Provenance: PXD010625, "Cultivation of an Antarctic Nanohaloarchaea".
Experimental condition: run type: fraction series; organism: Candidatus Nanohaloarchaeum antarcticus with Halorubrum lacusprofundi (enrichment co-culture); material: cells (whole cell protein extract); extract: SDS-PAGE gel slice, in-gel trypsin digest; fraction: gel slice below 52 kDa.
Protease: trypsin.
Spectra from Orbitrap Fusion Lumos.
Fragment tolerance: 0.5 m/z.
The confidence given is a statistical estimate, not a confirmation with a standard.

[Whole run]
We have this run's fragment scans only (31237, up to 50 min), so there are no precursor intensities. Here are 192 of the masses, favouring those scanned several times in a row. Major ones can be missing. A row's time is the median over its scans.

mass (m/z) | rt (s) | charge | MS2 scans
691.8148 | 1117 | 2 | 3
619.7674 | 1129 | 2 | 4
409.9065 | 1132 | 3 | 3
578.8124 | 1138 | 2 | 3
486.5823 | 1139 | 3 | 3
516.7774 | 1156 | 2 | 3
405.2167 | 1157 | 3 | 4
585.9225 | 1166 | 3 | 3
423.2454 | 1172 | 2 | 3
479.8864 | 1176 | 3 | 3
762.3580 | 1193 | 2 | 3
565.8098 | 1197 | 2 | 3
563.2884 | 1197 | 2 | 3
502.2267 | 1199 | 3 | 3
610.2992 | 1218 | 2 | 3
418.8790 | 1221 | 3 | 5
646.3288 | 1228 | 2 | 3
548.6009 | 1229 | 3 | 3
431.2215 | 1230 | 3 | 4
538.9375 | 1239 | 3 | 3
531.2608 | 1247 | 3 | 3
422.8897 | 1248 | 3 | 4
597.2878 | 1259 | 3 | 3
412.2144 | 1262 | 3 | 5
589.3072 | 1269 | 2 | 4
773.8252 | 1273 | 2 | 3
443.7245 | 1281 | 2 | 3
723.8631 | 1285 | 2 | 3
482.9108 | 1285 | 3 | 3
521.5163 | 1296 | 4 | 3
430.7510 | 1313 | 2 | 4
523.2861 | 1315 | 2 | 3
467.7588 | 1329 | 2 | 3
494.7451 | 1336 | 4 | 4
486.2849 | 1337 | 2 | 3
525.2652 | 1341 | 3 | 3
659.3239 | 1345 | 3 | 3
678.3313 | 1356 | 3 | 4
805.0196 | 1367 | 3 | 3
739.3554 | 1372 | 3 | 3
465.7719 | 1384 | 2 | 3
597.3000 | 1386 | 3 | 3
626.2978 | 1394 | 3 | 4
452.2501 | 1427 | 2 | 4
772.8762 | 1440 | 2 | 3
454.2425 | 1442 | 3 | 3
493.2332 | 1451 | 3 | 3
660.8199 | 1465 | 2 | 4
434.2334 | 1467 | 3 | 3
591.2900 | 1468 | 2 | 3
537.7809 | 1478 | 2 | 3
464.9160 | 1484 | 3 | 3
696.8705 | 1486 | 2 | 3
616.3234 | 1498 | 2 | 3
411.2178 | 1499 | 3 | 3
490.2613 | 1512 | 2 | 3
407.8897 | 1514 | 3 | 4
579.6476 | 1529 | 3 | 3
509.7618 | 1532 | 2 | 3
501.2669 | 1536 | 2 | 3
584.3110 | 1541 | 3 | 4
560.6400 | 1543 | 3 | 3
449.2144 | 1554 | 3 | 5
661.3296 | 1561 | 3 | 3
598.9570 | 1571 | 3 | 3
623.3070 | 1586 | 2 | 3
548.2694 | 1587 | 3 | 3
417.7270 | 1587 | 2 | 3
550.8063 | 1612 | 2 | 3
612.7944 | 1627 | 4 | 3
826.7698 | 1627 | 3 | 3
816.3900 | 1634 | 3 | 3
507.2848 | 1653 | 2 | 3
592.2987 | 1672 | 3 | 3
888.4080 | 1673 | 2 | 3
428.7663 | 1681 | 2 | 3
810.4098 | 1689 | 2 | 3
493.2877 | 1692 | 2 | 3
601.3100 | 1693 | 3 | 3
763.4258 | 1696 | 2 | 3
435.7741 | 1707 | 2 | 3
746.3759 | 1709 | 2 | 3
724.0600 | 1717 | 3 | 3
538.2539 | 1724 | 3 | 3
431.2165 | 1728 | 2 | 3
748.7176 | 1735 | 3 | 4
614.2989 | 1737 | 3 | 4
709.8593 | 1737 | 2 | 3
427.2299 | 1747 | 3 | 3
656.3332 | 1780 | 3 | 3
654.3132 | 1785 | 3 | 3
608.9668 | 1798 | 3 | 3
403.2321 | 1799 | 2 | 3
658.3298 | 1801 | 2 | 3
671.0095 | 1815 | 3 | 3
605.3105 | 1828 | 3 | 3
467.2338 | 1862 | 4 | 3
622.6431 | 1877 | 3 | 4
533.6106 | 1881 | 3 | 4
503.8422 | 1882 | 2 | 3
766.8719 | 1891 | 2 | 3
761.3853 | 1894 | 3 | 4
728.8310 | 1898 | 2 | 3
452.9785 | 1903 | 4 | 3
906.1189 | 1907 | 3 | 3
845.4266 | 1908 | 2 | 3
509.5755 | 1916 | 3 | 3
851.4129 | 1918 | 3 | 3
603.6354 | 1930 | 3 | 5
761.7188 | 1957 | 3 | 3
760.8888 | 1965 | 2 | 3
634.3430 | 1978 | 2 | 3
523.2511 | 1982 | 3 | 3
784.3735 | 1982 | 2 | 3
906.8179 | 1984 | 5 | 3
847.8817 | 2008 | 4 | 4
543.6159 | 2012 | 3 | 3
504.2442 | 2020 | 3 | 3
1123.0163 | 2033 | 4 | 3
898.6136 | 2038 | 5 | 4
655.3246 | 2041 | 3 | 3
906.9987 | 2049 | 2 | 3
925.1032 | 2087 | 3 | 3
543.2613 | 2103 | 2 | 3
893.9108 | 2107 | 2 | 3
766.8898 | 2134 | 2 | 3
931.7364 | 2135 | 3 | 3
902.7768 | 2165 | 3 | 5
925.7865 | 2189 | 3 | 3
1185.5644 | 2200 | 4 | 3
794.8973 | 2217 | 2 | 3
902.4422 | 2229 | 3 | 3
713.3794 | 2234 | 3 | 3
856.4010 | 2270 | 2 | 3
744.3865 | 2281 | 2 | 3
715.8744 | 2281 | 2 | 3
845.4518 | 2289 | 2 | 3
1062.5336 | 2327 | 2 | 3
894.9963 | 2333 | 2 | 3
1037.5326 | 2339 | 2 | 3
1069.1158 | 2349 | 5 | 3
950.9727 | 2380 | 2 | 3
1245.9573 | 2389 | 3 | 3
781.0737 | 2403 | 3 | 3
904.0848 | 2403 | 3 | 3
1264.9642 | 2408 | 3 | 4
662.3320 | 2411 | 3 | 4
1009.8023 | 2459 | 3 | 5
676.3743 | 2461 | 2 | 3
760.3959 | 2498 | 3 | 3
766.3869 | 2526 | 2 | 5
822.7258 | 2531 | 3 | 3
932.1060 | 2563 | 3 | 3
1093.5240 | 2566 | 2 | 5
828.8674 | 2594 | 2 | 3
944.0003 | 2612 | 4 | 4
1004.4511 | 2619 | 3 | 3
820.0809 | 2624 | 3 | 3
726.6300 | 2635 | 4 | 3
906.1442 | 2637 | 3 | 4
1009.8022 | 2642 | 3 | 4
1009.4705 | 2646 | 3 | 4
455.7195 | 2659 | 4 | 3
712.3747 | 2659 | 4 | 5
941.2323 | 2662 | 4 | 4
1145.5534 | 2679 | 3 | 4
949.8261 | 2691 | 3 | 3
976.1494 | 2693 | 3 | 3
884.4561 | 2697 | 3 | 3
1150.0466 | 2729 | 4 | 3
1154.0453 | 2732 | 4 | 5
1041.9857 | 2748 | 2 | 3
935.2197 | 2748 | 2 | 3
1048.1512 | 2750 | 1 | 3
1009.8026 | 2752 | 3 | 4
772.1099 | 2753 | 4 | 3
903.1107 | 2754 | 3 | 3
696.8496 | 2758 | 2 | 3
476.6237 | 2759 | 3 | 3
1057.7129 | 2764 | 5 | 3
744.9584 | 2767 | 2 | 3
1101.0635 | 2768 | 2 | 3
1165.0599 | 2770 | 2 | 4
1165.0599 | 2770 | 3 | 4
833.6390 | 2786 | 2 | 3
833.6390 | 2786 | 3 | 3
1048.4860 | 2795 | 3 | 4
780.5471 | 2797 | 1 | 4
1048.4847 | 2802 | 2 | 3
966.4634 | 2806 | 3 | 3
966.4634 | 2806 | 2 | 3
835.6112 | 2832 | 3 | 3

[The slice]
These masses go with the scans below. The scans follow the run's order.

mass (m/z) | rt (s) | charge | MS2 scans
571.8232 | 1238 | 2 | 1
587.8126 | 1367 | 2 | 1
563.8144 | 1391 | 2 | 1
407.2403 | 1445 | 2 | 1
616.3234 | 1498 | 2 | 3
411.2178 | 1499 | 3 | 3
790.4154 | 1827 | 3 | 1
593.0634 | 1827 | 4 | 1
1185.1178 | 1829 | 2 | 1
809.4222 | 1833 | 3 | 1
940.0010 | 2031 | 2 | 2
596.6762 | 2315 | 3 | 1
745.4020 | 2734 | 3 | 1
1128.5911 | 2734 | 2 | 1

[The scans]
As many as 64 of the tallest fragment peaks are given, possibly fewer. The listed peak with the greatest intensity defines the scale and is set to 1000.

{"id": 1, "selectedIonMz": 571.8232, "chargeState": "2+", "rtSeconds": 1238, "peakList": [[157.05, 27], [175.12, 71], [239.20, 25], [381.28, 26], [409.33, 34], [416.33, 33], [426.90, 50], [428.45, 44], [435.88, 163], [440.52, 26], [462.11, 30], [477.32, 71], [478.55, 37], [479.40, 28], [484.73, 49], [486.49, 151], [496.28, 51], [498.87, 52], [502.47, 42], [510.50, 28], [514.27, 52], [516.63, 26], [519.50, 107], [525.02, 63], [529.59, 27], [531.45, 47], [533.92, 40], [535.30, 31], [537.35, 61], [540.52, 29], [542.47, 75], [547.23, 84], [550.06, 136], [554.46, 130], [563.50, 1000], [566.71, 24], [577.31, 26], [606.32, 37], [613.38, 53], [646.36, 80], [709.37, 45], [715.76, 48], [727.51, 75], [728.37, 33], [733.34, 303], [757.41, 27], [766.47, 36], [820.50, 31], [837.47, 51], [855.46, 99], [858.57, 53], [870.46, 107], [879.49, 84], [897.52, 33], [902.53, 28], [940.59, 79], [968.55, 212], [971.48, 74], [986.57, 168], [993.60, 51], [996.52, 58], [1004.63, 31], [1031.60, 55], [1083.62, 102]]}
Assignments: [(175.12, "y1"), (416.33, "y3"), (496.28, "b4-H2O"), (514.27, "b4"), (613.38, "b5"), (709.37, "b6-H2O"), (727.51, "b6"), (728.37, "b6 M+1"), (757.41, "y6"), (837.47, "b7-H2O"), (855.46, "b7"), (858.57, "y7"), (940.59, "a8"), (968.55, "b8"), (986.57, "y8")]
Plausible peptides:
1) RQTQVNQLR, probability 0.99

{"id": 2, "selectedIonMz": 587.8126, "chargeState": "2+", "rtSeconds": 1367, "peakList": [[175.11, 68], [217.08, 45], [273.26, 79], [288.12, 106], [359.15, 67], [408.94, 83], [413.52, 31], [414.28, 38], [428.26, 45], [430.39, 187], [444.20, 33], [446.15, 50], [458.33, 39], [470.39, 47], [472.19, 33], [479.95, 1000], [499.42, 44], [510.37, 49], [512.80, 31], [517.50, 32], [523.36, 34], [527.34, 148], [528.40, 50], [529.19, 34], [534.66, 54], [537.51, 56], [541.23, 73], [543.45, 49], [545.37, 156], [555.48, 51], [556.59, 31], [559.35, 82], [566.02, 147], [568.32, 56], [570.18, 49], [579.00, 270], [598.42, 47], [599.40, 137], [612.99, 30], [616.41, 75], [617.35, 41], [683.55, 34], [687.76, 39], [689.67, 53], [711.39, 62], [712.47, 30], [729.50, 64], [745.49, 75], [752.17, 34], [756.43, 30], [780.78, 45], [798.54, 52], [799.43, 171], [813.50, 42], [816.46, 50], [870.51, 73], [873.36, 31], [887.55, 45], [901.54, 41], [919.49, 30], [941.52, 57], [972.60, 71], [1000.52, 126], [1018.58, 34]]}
Assignments: [(175.11, "y1"), (217.08, "b2"), (288.12, "b3"), (359.15, "b4"), (408.94, "y7^2"), (428.26, "b5-H2O"), (430.39, "y3"), (446.15, "b5"), (479.95, "y9^2"), (527.34, "y4-H2O"), (541.23, "b6-H2O"), (545.37, "y4"), (559.35, "b6"), (579.00, "precursor-H2O^2"), (598.42, "y5-H2O"), (599.40, "y5-NH3"), (616.41, "y5"), (711.39, "y6-H2O"), (729.50, "y6"), (745.49, "b8"), (798.54, "y7-H2O"), (799.43, "y7-NH3"), (816.46, "y7"), (870.51, "y8-NH3"), (887.55, "y8"), (901.54, "b9"), (972.60, "a10"), (1000.52, "b10")]
Plausible peptides:
1) TDAASLADRVR, probability 0.99

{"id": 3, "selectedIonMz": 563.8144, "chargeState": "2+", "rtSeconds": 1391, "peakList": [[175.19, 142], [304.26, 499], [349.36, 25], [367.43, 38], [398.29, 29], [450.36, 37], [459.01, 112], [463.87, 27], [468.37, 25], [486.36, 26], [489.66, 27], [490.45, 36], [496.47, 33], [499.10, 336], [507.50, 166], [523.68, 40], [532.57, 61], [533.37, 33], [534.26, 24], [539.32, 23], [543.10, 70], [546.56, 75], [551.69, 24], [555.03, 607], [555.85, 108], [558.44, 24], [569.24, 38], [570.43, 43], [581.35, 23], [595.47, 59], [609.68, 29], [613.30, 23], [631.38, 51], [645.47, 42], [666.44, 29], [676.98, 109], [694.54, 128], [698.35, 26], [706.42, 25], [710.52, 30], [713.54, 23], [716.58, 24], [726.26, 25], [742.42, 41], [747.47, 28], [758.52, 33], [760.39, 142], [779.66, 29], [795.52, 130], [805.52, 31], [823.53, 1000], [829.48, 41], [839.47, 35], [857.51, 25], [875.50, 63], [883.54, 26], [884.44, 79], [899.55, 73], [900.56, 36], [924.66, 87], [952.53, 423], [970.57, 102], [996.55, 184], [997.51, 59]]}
Assignments: [(175.19, "y1"), (304.26, "y2"), (349.36, "b3-H2O"), (367.43, "b3"), (459.01, "y7^2"), (496.47, "b4"), (507.50, "y8^2"), (555.03, "precursor-H2O^2"), (595.47, "b5"), (613.30, "y5-H2O"), (631.38, "y5"), (694.54, "b6"), (742.42, "y6-H2O"), (760.39, "y6"), (795.52, "a7"), (805.52, "b7-H2O"), (823.53, "b7"), (899.55, "y7-NH3"), (900.56, "y7-NH3 M+1"), (924.66, "a8"), (952.53, "b8"), (996.55, "y8-NH3"), (997.51, "y8-NH3 M+1")]
Plausible peptides:
1) IPREVVEER, probability 0.99

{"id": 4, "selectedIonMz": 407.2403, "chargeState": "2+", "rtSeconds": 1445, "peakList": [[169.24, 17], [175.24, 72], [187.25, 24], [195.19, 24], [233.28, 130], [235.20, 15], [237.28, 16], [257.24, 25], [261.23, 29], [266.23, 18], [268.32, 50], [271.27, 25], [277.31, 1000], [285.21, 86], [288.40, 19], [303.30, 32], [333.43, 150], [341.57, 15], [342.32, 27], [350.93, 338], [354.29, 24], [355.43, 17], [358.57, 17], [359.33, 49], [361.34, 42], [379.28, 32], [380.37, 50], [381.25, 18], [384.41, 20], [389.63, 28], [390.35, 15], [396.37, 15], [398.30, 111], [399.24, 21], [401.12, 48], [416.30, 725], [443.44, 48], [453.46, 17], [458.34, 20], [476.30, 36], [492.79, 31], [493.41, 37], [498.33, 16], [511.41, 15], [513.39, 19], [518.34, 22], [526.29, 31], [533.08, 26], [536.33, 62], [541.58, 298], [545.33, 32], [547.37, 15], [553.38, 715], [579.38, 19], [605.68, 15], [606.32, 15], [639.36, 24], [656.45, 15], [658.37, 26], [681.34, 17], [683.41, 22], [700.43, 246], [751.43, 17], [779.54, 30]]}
Assignments: [(175.24, "y1"), (233.28, "a2"), (261.23, "b2"), (271.27, "y2-NH3"), (277.31, "y5^2"), (350.93, "y6^2"), (359.33, "y3"), (380.37, "b3-H2O"), (381.25, "b3-H2O M+1"), (398.30, "b3"), (416.30, "y4"), (526.29, "b5"), (536.33, "y5-NH3"), (553.38, "y5"), (639.36, "b6"), (683.41, "y6-NH3"), (700.43, "y6")]
Plausible peptides:
1) IFHGALR, probability 0.99

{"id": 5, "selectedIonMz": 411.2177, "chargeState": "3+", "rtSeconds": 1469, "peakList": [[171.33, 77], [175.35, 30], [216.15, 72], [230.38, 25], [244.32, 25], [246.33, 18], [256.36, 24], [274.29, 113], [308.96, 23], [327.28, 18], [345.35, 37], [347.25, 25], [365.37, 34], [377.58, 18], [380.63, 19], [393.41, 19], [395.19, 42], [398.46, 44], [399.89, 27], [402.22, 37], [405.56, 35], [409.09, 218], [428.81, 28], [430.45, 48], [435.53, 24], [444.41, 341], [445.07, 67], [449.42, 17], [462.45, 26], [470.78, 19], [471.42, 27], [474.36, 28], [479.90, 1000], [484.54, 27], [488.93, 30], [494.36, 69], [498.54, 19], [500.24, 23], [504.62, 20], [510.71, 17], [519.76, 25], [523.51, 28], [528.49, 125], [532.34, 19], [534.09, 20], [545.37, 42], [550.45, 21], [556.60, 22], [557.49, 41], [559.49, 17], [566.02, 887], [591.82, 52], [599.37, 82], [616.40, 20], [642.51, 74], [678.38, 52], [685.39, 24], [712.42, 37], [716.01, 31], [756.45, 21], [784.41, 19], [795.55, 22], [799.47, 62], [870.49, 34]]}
Against scan 2, this peptide measures about 57.02 Da heavier. Shared peaks include that scan's y1, y3, y4 and y7^2. Moved by the same mass: scan 2's b3 to 345.35.
Assignments: [(175.35, "y1"), (274.29, "y2 or b2"), (345.35, "b3"), (365.37, "y6^2"), (409.09, "y7^2"), (430.45, "y3"), (444.41, "y8^2"), (479.90, "y9^2 or b9^2"), (528.49, "y4-NH3"), (545.37, "y4"), (566.02, "y10^2"), (599.37, "y5-NH3")]
Plausible peptides:
1) TD[Carbamidomethyl]AASLADRVR, probability 0.65
2) [Carbamidomethyl]-TDAASLADRVR, probability 0.10
3) none of these, probability 0.25
Localization is not certain.

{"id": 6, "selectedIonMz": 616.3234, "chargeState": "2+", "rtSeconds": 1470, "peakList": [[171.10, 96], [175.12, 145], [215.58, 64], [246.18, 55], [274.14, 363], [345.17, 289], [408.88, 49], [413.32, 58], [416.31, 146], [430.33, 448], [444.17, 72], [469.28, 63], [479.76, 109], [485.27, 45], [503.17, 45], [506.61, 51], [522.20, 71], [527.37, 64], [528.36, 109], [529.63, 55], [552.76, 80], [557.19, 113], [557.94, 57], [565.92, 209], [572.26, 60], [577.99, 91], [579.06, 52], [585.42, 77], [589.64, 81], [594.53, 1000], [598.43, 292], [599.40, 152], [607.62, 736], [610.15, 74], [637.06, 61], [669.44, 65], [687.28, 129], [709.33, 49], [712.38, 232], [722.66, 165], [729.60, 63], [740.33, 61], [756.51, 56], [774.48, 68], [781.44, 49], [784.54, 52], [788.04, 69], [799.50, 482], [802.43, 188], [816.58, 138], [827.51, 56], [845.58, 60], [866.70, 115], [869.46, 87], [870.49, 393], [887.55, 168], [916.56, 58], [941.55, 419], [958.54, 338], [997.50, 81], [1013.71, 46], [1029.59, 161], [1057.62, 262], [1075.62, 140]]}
Against scan 2, this peptide measures about 57.02 Da heavier. The peaks in common include that scan's y1, y3, y6, y7, y7^2 and y8. Shifted by that mass: that scan's b3 to 345.17, b4 to 416.31, b5 to 503.17, b8 to 802.43, b10 to 1057.62.
Assignments: [(175.12, "y1"), (246.18, "a2"), (274.14, "b2 or y2"), (345.17, "b3"), (408.88, "y7^2"), (413.32, "y3-NH3"), (416.31, "b4"), (430.33, "y3"), (479.76, "y9^2 or b9^2"), (485.27, "b5-H2O"), (503.17, "b5"), (527.37, "y4-H2O"), (528.36, "y4-NH3 or y10-H2O^2"), (598.43, "y5-H2O"), (607.62, "precursor-H2O^2"), (669.44, "b7-H2O"), (687.28, "b7"), (712.38, "y6-NH3"), (729.60, "y6"), (774.48, "a8"), (799.50, "y7-NH3"), (802.43, "b8"), (816.58, "y7"), (869.46, "y8-H2O"), (870.49, "y8-NH3"), (887.55, "y8"), (941.55, "y9-NH3 or b9-NH3"), (958.54, "y9"), (1029.59, "a10"), (1057.62, "b10")]
Plausible peptides:
1) [Carbamidomethyl]-TDAASLADRVR, probability 0.55
2) TD[Carbamidomethyl]AASLADRVR, probability 0.20
3) none of these, probability 0.25
Localization is not certain.

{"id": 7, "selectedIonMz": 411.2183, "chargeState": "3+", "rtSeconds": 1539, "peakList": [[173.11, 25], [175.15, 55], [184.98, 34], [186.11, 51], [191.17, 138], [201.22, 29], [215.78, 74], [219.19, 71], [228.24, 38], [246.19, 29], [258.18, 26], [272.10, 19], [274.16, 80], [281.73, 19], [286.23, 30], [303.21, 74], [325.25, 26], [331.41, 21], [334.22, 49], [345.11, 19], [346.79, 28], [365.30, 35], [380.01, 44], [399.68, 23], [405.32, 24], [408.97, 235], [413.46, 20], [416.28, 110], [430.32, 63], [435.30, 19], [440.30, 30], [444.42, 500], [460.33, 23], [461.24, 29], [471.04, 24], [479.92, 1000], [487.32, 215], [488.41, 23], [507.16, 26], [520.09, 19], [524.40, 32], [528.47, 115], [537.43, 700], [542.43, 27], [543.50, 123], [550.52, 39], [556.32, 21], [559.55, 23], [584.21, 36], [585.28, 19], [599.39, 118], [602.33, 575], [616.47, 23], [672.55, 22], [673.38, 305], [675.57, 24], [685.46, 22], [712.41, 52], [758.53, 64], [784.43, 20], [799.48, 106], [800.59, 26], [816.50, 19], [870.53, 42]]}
Compared with scan 2, the neutral mass is about 57.02 Da heavier. Shared peaks include scan 2's y1, y3, y5, y7 and y7^2. Shifted by that mass: scan 2's b4 to 416.28.
Assignments: [(175.15, "y1"), (246.19, "a2"), (365.30, "y6^2"), (408.97, "y7^2"), (416.28, "b4"), (430.32, "y3"), (444.42, "y8^2"), (479.92, "y9^2 or b9^2"), (528.47, "y10-H2O^2"), (537.43, "y10^2"), (599.39, "y5-NH3"), (616.47, "y5"), (799.48, "y7-NH3"), (800.59, "y7-NH3 M+1"), (816.50, "y7")]
Plausible peptides:
1) [Carbamidomethyl]-TDAASLADRVR, probability 0.80
2) none of these, probability 0.20

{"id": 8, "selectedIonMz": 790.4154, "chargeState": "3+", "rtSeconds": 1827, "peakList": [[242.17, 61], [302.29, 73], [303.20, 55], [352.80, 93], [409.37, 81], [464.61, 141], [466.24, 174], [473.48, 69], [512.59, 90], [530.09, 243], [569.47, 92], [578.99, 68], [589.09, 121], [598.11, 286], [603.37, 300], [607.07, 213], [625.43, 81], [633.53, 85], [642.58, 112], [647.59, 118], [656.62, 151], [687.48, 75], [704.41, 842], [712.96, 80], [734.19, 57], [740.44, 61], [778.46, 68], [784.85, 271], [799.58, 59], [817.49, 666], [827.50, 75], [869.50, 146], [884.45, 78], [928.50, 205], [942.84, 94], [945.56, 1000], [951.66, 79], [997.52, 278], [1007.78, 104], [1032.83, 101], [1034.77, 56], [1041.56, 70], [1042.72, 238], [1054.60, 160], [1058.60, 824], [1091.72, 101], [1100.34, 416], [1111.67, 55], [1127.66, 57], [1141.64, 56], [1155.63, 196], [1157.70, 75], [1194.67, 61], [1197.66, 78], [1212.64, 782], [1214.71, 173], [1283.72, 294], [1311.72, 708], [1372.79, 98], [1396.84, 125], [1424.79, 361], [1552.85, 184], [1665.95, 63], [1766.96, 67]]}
Assignments: [(302.29, "y4^2"), (352.80, "y5^2"), (409.37, "y6^2"), (466.24, "y3"), (473.48, "y7^2"), (530.09, "y8^2"), (569.47, "b11-H2O^2"), (598.11, "b12-H2O^2"), (603.37, "y4"), (607.07, "b12^2"), (625.43, "b6"), (647.59, "b13-H2O^2"), (656.62, "b13^2"), (704.41, "y5"), (712.96, "b14^2"), (740.44, "b7"), (784.85, "precursor-H2O^3"), (799.58, "y6-H2O"), (817.49, "y6"), (869.50, "b8"), (928.50, "y7-NH3"), (945.56, "y7"), (997.52, "b9"), (1007.78, "y17^2"), (1041.56, "y8-NH3"), (1054.60, "b10"), (1058.60, "y8"), (1100.34, "y19^2"), (1127.66, "a11"), (1155.63, "b11"), (1157.70, "y9"), (1194.67, "b12-H2O"), (1197.66, "y10-NH3"), (1212.64, "b12"), (1214.71, "y10"), (1283.72, "a13"), (1311.72, "b13"), (1372.79, "y12"), (1396.84, "a14"), (1424.79, "b14"), (1552.85, "b15"), (1665.95, "b16"), (1766.96, "b17")]
Plausible peptides:
1) GINALRDEQGTGVLQITHYQR, probability 0.99

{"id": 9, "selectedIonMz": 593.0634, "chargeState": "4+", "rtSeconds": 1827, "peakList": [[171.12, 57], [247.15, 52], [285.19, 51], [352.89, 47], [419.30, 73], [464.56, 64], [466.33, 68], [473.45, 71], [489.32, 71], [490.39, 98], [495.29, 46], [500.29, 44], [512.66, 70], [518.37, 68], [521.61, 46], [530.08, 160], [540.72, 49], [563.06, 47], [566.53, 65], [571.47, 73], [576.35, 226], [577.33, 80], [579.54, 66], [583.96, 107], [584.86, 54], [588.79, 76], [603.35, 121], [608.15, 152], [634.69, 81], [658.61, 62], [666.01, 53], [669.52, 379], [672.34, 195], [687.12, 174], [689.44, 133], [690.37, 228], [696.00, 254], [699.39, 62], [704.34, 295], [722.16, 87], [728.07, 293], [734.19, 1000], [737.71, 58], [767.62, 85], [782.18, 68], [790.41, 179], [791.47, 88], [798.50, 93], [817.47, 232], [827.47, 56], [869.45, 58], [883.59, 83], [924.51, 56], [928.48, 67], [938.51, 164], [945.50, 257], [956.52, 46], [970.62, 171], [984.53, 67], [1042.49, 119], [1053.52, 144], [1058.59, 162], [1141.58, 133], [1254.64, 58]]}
Same neutral mass as scan 8, at another charge and at about the same time. Shared peaks include scan 8's y4, y5, y5^2, y6, y7, y7^2, y8 and y8^2.
Assignments: [(171.12, "b2"), (352.89, "y5^2"), (466.33, "y3"), (473.45, "y7^2"), (530.08, "y8^2"), (579.54, "y9^2"), (603.35, "y4"), (608.15, "y10^2"), (634.69, "y16^3"), (658.61, "y11^2"), (672.34, "y17^3"), (687.12, "y12^2"), (696.00, "y18^3"), (704.34, "y5"), (734.19, "y19^3"), (817.47, "y6"), (869.45, "b8"), (928.48, "y7-NH3"), (945.50, "y7"), (1058.59, "y8")]
Plausible peptides:
1) GINALRDEQGTGVLQITHYQR, probability 0.99

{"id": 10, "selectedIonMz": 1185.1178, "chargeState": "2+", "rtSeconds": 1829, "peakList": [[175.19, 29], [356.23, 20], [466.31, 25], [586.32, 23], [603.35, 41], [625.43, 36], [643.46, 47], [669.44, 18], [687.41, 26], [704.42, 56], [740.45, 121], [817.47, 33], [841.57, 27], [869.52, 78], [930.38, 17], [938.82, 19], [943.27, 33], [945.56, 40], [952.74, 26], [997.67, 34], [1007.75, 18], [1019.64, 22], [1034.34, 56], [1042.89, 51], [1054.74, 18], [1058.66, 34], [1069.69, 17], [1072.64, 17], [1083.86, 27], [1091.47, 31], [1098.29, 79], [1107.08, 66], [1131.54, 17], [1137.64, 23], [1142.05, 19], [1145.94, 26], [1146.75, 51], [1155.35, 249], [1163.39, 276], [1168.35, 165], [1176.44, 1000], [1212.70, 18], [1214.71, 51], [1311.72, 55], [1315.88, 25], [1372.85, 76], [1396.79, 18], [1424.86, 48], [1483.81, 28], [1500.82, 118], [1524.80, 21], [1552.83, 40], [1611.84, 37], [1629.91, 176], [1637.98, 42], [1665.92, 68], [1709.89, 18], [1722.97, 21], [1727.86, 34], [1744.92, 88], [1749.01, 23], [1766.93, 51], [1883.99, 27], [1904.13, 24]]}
The same neutral mass as scan 8, in a different charge state and at about the same time. Recurring here: scan 8's y3, y4, y5, y6, y7, y8, y10 and y12.
Assignments: [(175.19, "y1"), (356.23, "b4"), (466.31, "y3"), (586.32, "y4-NH3"), (603.35, "y4"), (625.43, "b6"), (687.41, "y5-NH3"), (704.42, "y5"), (740.45, "b7"), (817.47, "y6"), (841.57, "a8"), (869.52, "b8"), (945.56, "y7"), (997.67, "b9"), (1058.66, "y8"), (1137.64, "b11-H2O"), (1176.44, "precursor-H2O^2"), (1212.70, "b12"), (1214.71, "y10"), (1311.72, "b13"), (1315.88, "y11"), (1372.85, "y12"), (1424.86, "b14"), (1483.81, "y13-NH3"), (1500.82, "y13"), (1524.80, "a15"), (1552.83, "b15"), (1611.84, "y14-H2O"), (1629.91, "y14"), (1637.98, "a16"), (1665.92, "b16"), (1727.86, "y15-NH3"), (1744.92, "y15"), (1749.01, "b17-H2O"), (1766.93, "b17"), (1883.99, "y16-NH3"), (1904.13, "b18")]
Plausible peptides:
1) GINALRDEQGTGVLQITHYQR, probability 0.99

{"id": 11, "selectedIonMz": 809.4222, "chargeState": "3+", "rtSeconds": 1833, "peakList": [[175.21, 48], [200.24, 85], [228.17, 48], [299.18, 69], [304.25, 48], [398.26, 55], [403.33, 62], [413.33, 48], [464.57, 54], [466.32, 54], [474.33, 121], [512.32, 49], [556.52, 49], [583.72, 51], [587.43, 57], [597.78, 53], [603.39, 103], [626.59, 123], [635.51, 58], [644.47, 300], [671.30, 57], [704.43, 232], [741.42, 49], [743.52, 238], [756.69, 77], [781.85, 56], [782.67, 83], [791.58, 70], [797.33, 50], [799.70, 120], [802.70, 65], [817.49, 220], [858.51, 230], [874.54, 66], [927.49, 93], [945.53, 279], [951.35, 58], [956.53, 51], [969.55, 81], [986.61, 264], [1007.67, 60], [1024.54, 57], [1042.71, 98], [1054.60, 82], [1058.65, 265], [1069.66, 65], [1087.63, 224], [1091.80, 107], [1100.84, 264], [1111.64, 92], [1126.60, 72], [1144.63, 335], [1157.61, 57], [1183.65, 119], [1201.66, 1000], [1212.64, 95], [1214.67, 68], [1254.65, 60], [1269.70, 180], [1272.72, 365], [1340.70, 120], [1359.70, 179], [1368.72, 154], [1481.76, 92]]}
Against scan 9, the neutral mass is about 57.02 Da heavier. Recurring here: that scan's y3, y4, y5, y6, y7 and y8. Shifted by that mass: that scan's b2 to 228.17.
Assignments: [(175.21, "y1"), (200.24, "a2"), (228.17, "b2"), (413.33, "b4"), (466.32, "y3"), (556.52, "b10^2"), (603.39, "y4"), (626.59, "b12-H2O^2"), (635.51, "b12^2"), (704.43, "y5"), (741.42, "b14^2"), (817.49, "y6"), (927.49, "y7-H2O"), (945.53, "y7"), (1007.67, "y17^2"), (1054.60, "b9"), (1058.65, "y8"), (1111.64, "b10"), (1126.60, "b20^2"), (1157.61, "y9"), (1212.64, "b11"), (1214.67, "y10"), (1269.70, "b12"), (1368.72, "b13"), (1481.76, "b14")]
Plausible peptides:
1) [Carbamidomethyl]-GINALRDEQGTGVLQITHYQR, probability 0.50
2) none of these, probability 0.50

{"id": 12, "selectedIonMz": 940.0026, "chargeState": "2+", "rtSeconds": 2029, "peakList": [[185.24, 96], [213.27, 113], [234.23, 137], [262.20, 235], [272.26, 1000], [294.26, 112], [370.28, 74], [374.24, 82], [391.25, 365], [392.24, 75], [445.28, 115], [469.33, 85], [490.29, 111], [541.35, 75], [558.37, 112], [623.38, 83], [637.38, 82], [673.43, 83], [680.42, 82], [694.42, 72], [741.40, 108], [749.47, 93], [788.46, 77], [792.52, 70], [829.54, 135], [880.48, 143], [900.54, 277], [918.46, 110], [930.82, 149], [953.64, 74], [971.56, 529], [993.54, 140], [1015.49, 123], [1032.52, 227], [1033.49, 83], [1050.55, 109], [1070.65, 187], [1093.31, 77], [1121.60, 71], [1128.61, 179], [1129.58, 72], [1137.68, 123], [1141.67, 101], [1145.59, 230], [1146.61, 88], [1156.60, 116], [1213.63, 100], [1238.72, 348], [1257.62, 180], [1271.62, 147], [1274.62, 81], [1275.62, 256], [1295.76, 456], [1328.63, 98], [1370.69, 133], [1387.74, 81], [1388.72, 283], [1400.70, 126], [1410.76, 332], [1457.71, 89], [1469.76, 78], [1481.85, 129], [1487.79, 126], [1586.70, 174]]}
Assignments: [(185.24, "a2"), (213.27, "b2"), (272.26, "y2"), (469.33, "b5"), (623.38, "b7-H2O"), (741.40, "y15^2"), (792.52, "b9-NH3"), (829.54, "y7"), (900.54, "y8"), (953.64, "y9-H2O"), (971.56, "y9"), (1032.52, "b12-H2O"), (1033.49, "b12-H2O M+1"), (1050.55, "b12"), (1070.65, "y10"), (1141.67, "y11"), (1238.72, "y12"), (1295.76, "y13"), (1410.76, "y14"), (1481.85, "y15")]
Plausible peptides:
1) VLANADGPAVAATEVIDPR, probability 0.99

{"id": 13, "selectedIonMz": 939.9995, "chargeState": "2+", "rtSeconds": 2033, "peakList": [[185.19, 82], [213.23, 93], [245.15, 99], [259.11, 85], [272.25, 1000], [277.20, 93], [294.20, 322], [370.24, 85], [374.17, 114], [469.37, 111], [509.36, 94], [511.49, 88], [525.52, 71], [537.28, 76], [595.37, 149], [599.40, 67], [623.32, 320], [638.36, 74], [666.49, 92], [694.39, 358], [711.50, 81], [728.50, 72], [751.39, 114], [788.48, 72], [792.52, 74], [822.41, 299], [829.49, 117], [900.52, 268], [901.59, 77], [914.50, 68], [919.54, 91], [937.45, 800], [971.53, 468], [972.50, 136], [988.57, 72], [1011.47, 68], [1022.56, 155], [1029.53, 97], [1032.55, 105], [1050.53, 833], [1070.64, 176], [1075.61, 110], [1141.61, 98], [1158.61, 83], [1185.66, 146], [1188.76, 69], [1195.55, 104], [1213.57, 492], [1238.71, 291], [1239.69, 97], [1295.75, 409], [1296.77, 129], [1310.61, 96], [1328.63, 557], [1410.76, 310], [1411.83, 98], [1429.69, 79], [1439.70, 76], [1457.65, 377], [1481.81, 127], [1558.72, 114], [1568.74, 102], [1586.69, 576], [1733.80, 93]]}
Same precursor as scan 12 and at about the same time. The peaks in common include scan 12's y8, y9, y10, y11, y12, y13, y14 and y15.
Assignments: [(185.19, "a2"), (213.23, "b2"), (272.25, "y2"), (370.24, "a4 or y3-NH3"), (469.37, "b5"), (599.40, "y5"), (623.32, "b7-H2O"), (711.50, "y6-NH3"), (728.50, "y6"), (792.52, "b9-NH3"), (829.49, "y7"), (900.52, "y8"), (901.59, "y8 M+1"), (971.53, "y9"), (972.50, "y9 M+1"), (1022.56, "a12"), (1032.55, "b12-H2O"), (1050.53, "b12"), (1070.64, "y10"), (1141.61, "y11"), (1238.71, "y12"), (1239.69, "y12 M+1"), (1295.75, "y13"), (1296.77, "y13 M+1"), (1410.76, "y14"), (1411.83, "y14 M+1"), (1481.81, "y15")]
Plausible peptides:
1) VLANADGPAVAATEVIDPR, probability 0.99

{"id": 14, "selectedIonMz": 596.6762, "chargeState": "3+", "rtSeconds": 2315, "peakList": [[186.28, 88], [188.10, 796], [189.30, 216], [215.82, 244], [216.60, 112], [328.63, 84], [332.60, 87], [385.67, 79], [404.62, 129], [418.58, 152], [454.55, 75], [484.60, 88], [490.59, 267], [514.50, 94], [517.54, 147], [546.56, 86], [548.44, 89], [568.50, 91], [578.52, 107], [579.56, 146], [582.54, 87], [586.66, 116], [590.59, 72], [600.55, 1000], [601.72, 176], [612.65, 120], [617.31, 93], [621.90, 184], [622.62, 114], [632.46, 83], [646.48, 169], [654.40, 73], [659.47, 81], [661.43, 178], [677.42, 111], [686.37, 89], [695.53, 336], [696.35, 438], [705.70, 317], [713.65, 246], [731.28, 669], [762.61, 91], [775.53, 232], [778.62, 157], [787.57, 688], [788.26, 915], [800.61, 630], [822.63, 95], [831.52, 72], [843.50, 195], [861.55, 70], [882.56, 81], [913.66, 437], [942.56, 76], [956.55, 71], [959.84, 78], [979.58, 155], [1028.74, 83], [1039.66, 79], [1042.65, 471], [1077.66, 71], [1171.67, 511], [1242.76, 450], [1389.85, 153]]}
Assignments: [(586.66, "y10^2"), (600.55, "y5"), (601.72, "y5 M+1"), (617.31, "b6"), (621.90, "y11^2"), (695.53, "y12^2"), (713.65, "y6"), (731.28, "y13^2"), (778.62, "y14-H2O^2"), (787.57, "y14^2"), (800.61, "y7"), (913.66, "y8"), (1042.65, "y9"), (1171.67, "y10"), (1242.76, "y11"), (1389.85, "y12")]
Plausible peptides:
1) TILAFAEELSIPVKEK, probability 0.99

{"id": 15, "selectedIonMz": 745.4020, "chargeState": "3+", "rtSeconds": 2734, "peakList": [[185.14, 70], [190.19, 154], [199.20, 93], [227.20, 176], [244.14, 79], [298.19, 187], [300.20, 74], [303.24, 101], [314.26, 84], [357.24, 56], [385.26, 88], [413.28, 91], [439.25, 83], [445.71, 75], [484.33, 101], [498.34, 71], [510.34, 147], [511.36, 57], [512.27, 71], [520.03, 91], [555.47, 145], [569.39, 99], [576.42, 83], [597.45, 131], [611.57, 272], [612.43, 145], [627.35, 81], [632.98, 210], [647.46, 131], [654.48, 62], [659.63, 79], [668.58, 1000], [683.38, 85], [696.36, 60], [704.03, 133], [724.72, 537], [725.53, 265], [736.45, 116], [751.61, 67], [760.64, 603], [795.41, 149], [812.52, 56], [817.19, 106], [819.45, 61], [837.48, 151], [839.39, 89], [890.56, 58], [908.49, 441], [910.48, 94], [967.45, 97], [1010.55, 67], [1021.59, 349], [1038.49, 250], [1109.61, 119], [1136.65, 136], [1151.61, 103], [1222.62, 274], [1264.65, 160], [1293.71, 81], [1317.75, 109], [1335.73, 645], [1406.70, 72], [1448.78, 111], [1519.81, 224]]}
Assignments: [(190.19, "y3"), (199.20, "a2"), (227.20, "b2"), (298.19, "b3"), (303.24, "y4"), (510.34, "b5"), (511.36, "b5 M+1"), (632.98, "b12^2"), (659.63, "b13-H2O^2"), (668.58, "b13^2"), (724.72, "b14^2"), (736.45, "b7"), (751.61, "b15-H2O^2"), (760.64, "b15^2"), (817.19, "b16^2"), (819.45, "b8-H2O"), (837.48, "b8"), (890.56, "b9-H2O"), (908.49, "b9"), (1021.59, "b10"), (1136.65, "b11"), (1264.65, "b12"), (1317.75, "b13-H2O"), (1335.73, "b13"), (1448.78, "b14"), (1519.81, "b15")]
Plausible peptides:
1) LLAPDPETAIDQALALAEVIGGG, probability 0.99

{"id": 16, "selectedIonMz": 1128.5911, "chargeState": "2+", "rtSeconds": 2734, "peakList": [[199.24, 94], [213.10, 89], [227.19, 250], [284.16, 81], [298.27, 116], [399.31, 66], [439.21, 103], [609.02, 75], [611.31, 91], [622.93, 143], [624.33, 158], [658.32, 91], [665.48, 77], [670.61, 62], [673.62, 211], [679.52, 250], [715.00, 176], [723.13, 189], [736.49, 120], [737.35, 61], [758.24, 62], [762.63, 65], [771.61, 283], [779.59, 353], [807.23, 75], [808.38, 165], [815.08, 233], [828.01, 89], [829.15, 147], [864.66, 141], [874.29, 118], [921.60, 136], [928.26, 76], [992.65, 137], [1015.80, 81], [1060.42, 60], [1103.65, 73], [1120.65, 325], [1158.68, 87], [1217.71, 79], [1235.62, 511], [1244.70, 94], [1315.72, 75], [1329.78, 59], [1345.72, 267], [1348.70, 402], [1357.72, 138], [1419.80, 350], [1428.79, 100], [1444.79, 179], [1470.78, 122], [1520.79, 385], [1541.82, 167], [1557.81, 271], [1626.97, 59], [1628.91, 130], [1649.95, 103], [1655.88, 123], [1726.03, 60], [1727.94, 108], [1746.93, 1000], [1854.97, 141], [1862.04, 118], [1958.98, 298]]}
Assignments: -
Plausible peptides: unassigned

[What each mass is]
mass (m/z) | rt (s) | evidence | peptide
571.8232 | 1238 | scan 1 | RQTQVNQLR
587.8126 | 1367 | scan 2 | TDAASLADRVR
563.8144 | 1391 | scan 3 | IPREVVEER
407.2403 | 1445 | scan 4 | IFHGALR
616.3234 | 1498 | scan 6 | [Carbamidomethyl]-TDAASLADRVR (uncertain)
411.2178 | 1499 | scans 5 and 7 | [Carbamidomethyl]-TDAASLADRVR (uncertain)
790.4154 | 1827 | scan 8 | GINALRDEQGTGVLQITHYQR
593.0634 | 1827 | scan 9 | GINALRDEQGTGVLQITHYQR
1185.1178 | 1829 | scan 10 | GINALRDEQGTGVLQITHYQR
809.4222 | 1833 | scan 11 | [Carbamidomethyl]-GINALRDEQGTGVLQITHYQR (uncertain)
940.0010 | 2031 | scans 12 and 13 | VLANADGPAVAATEVIDPR
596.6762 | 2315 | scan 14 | TILAFAEELSIPVKEK
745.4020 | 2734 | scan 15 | LLAPDPETAIDQALALAEVIGGG
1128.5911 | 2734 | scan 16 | unknown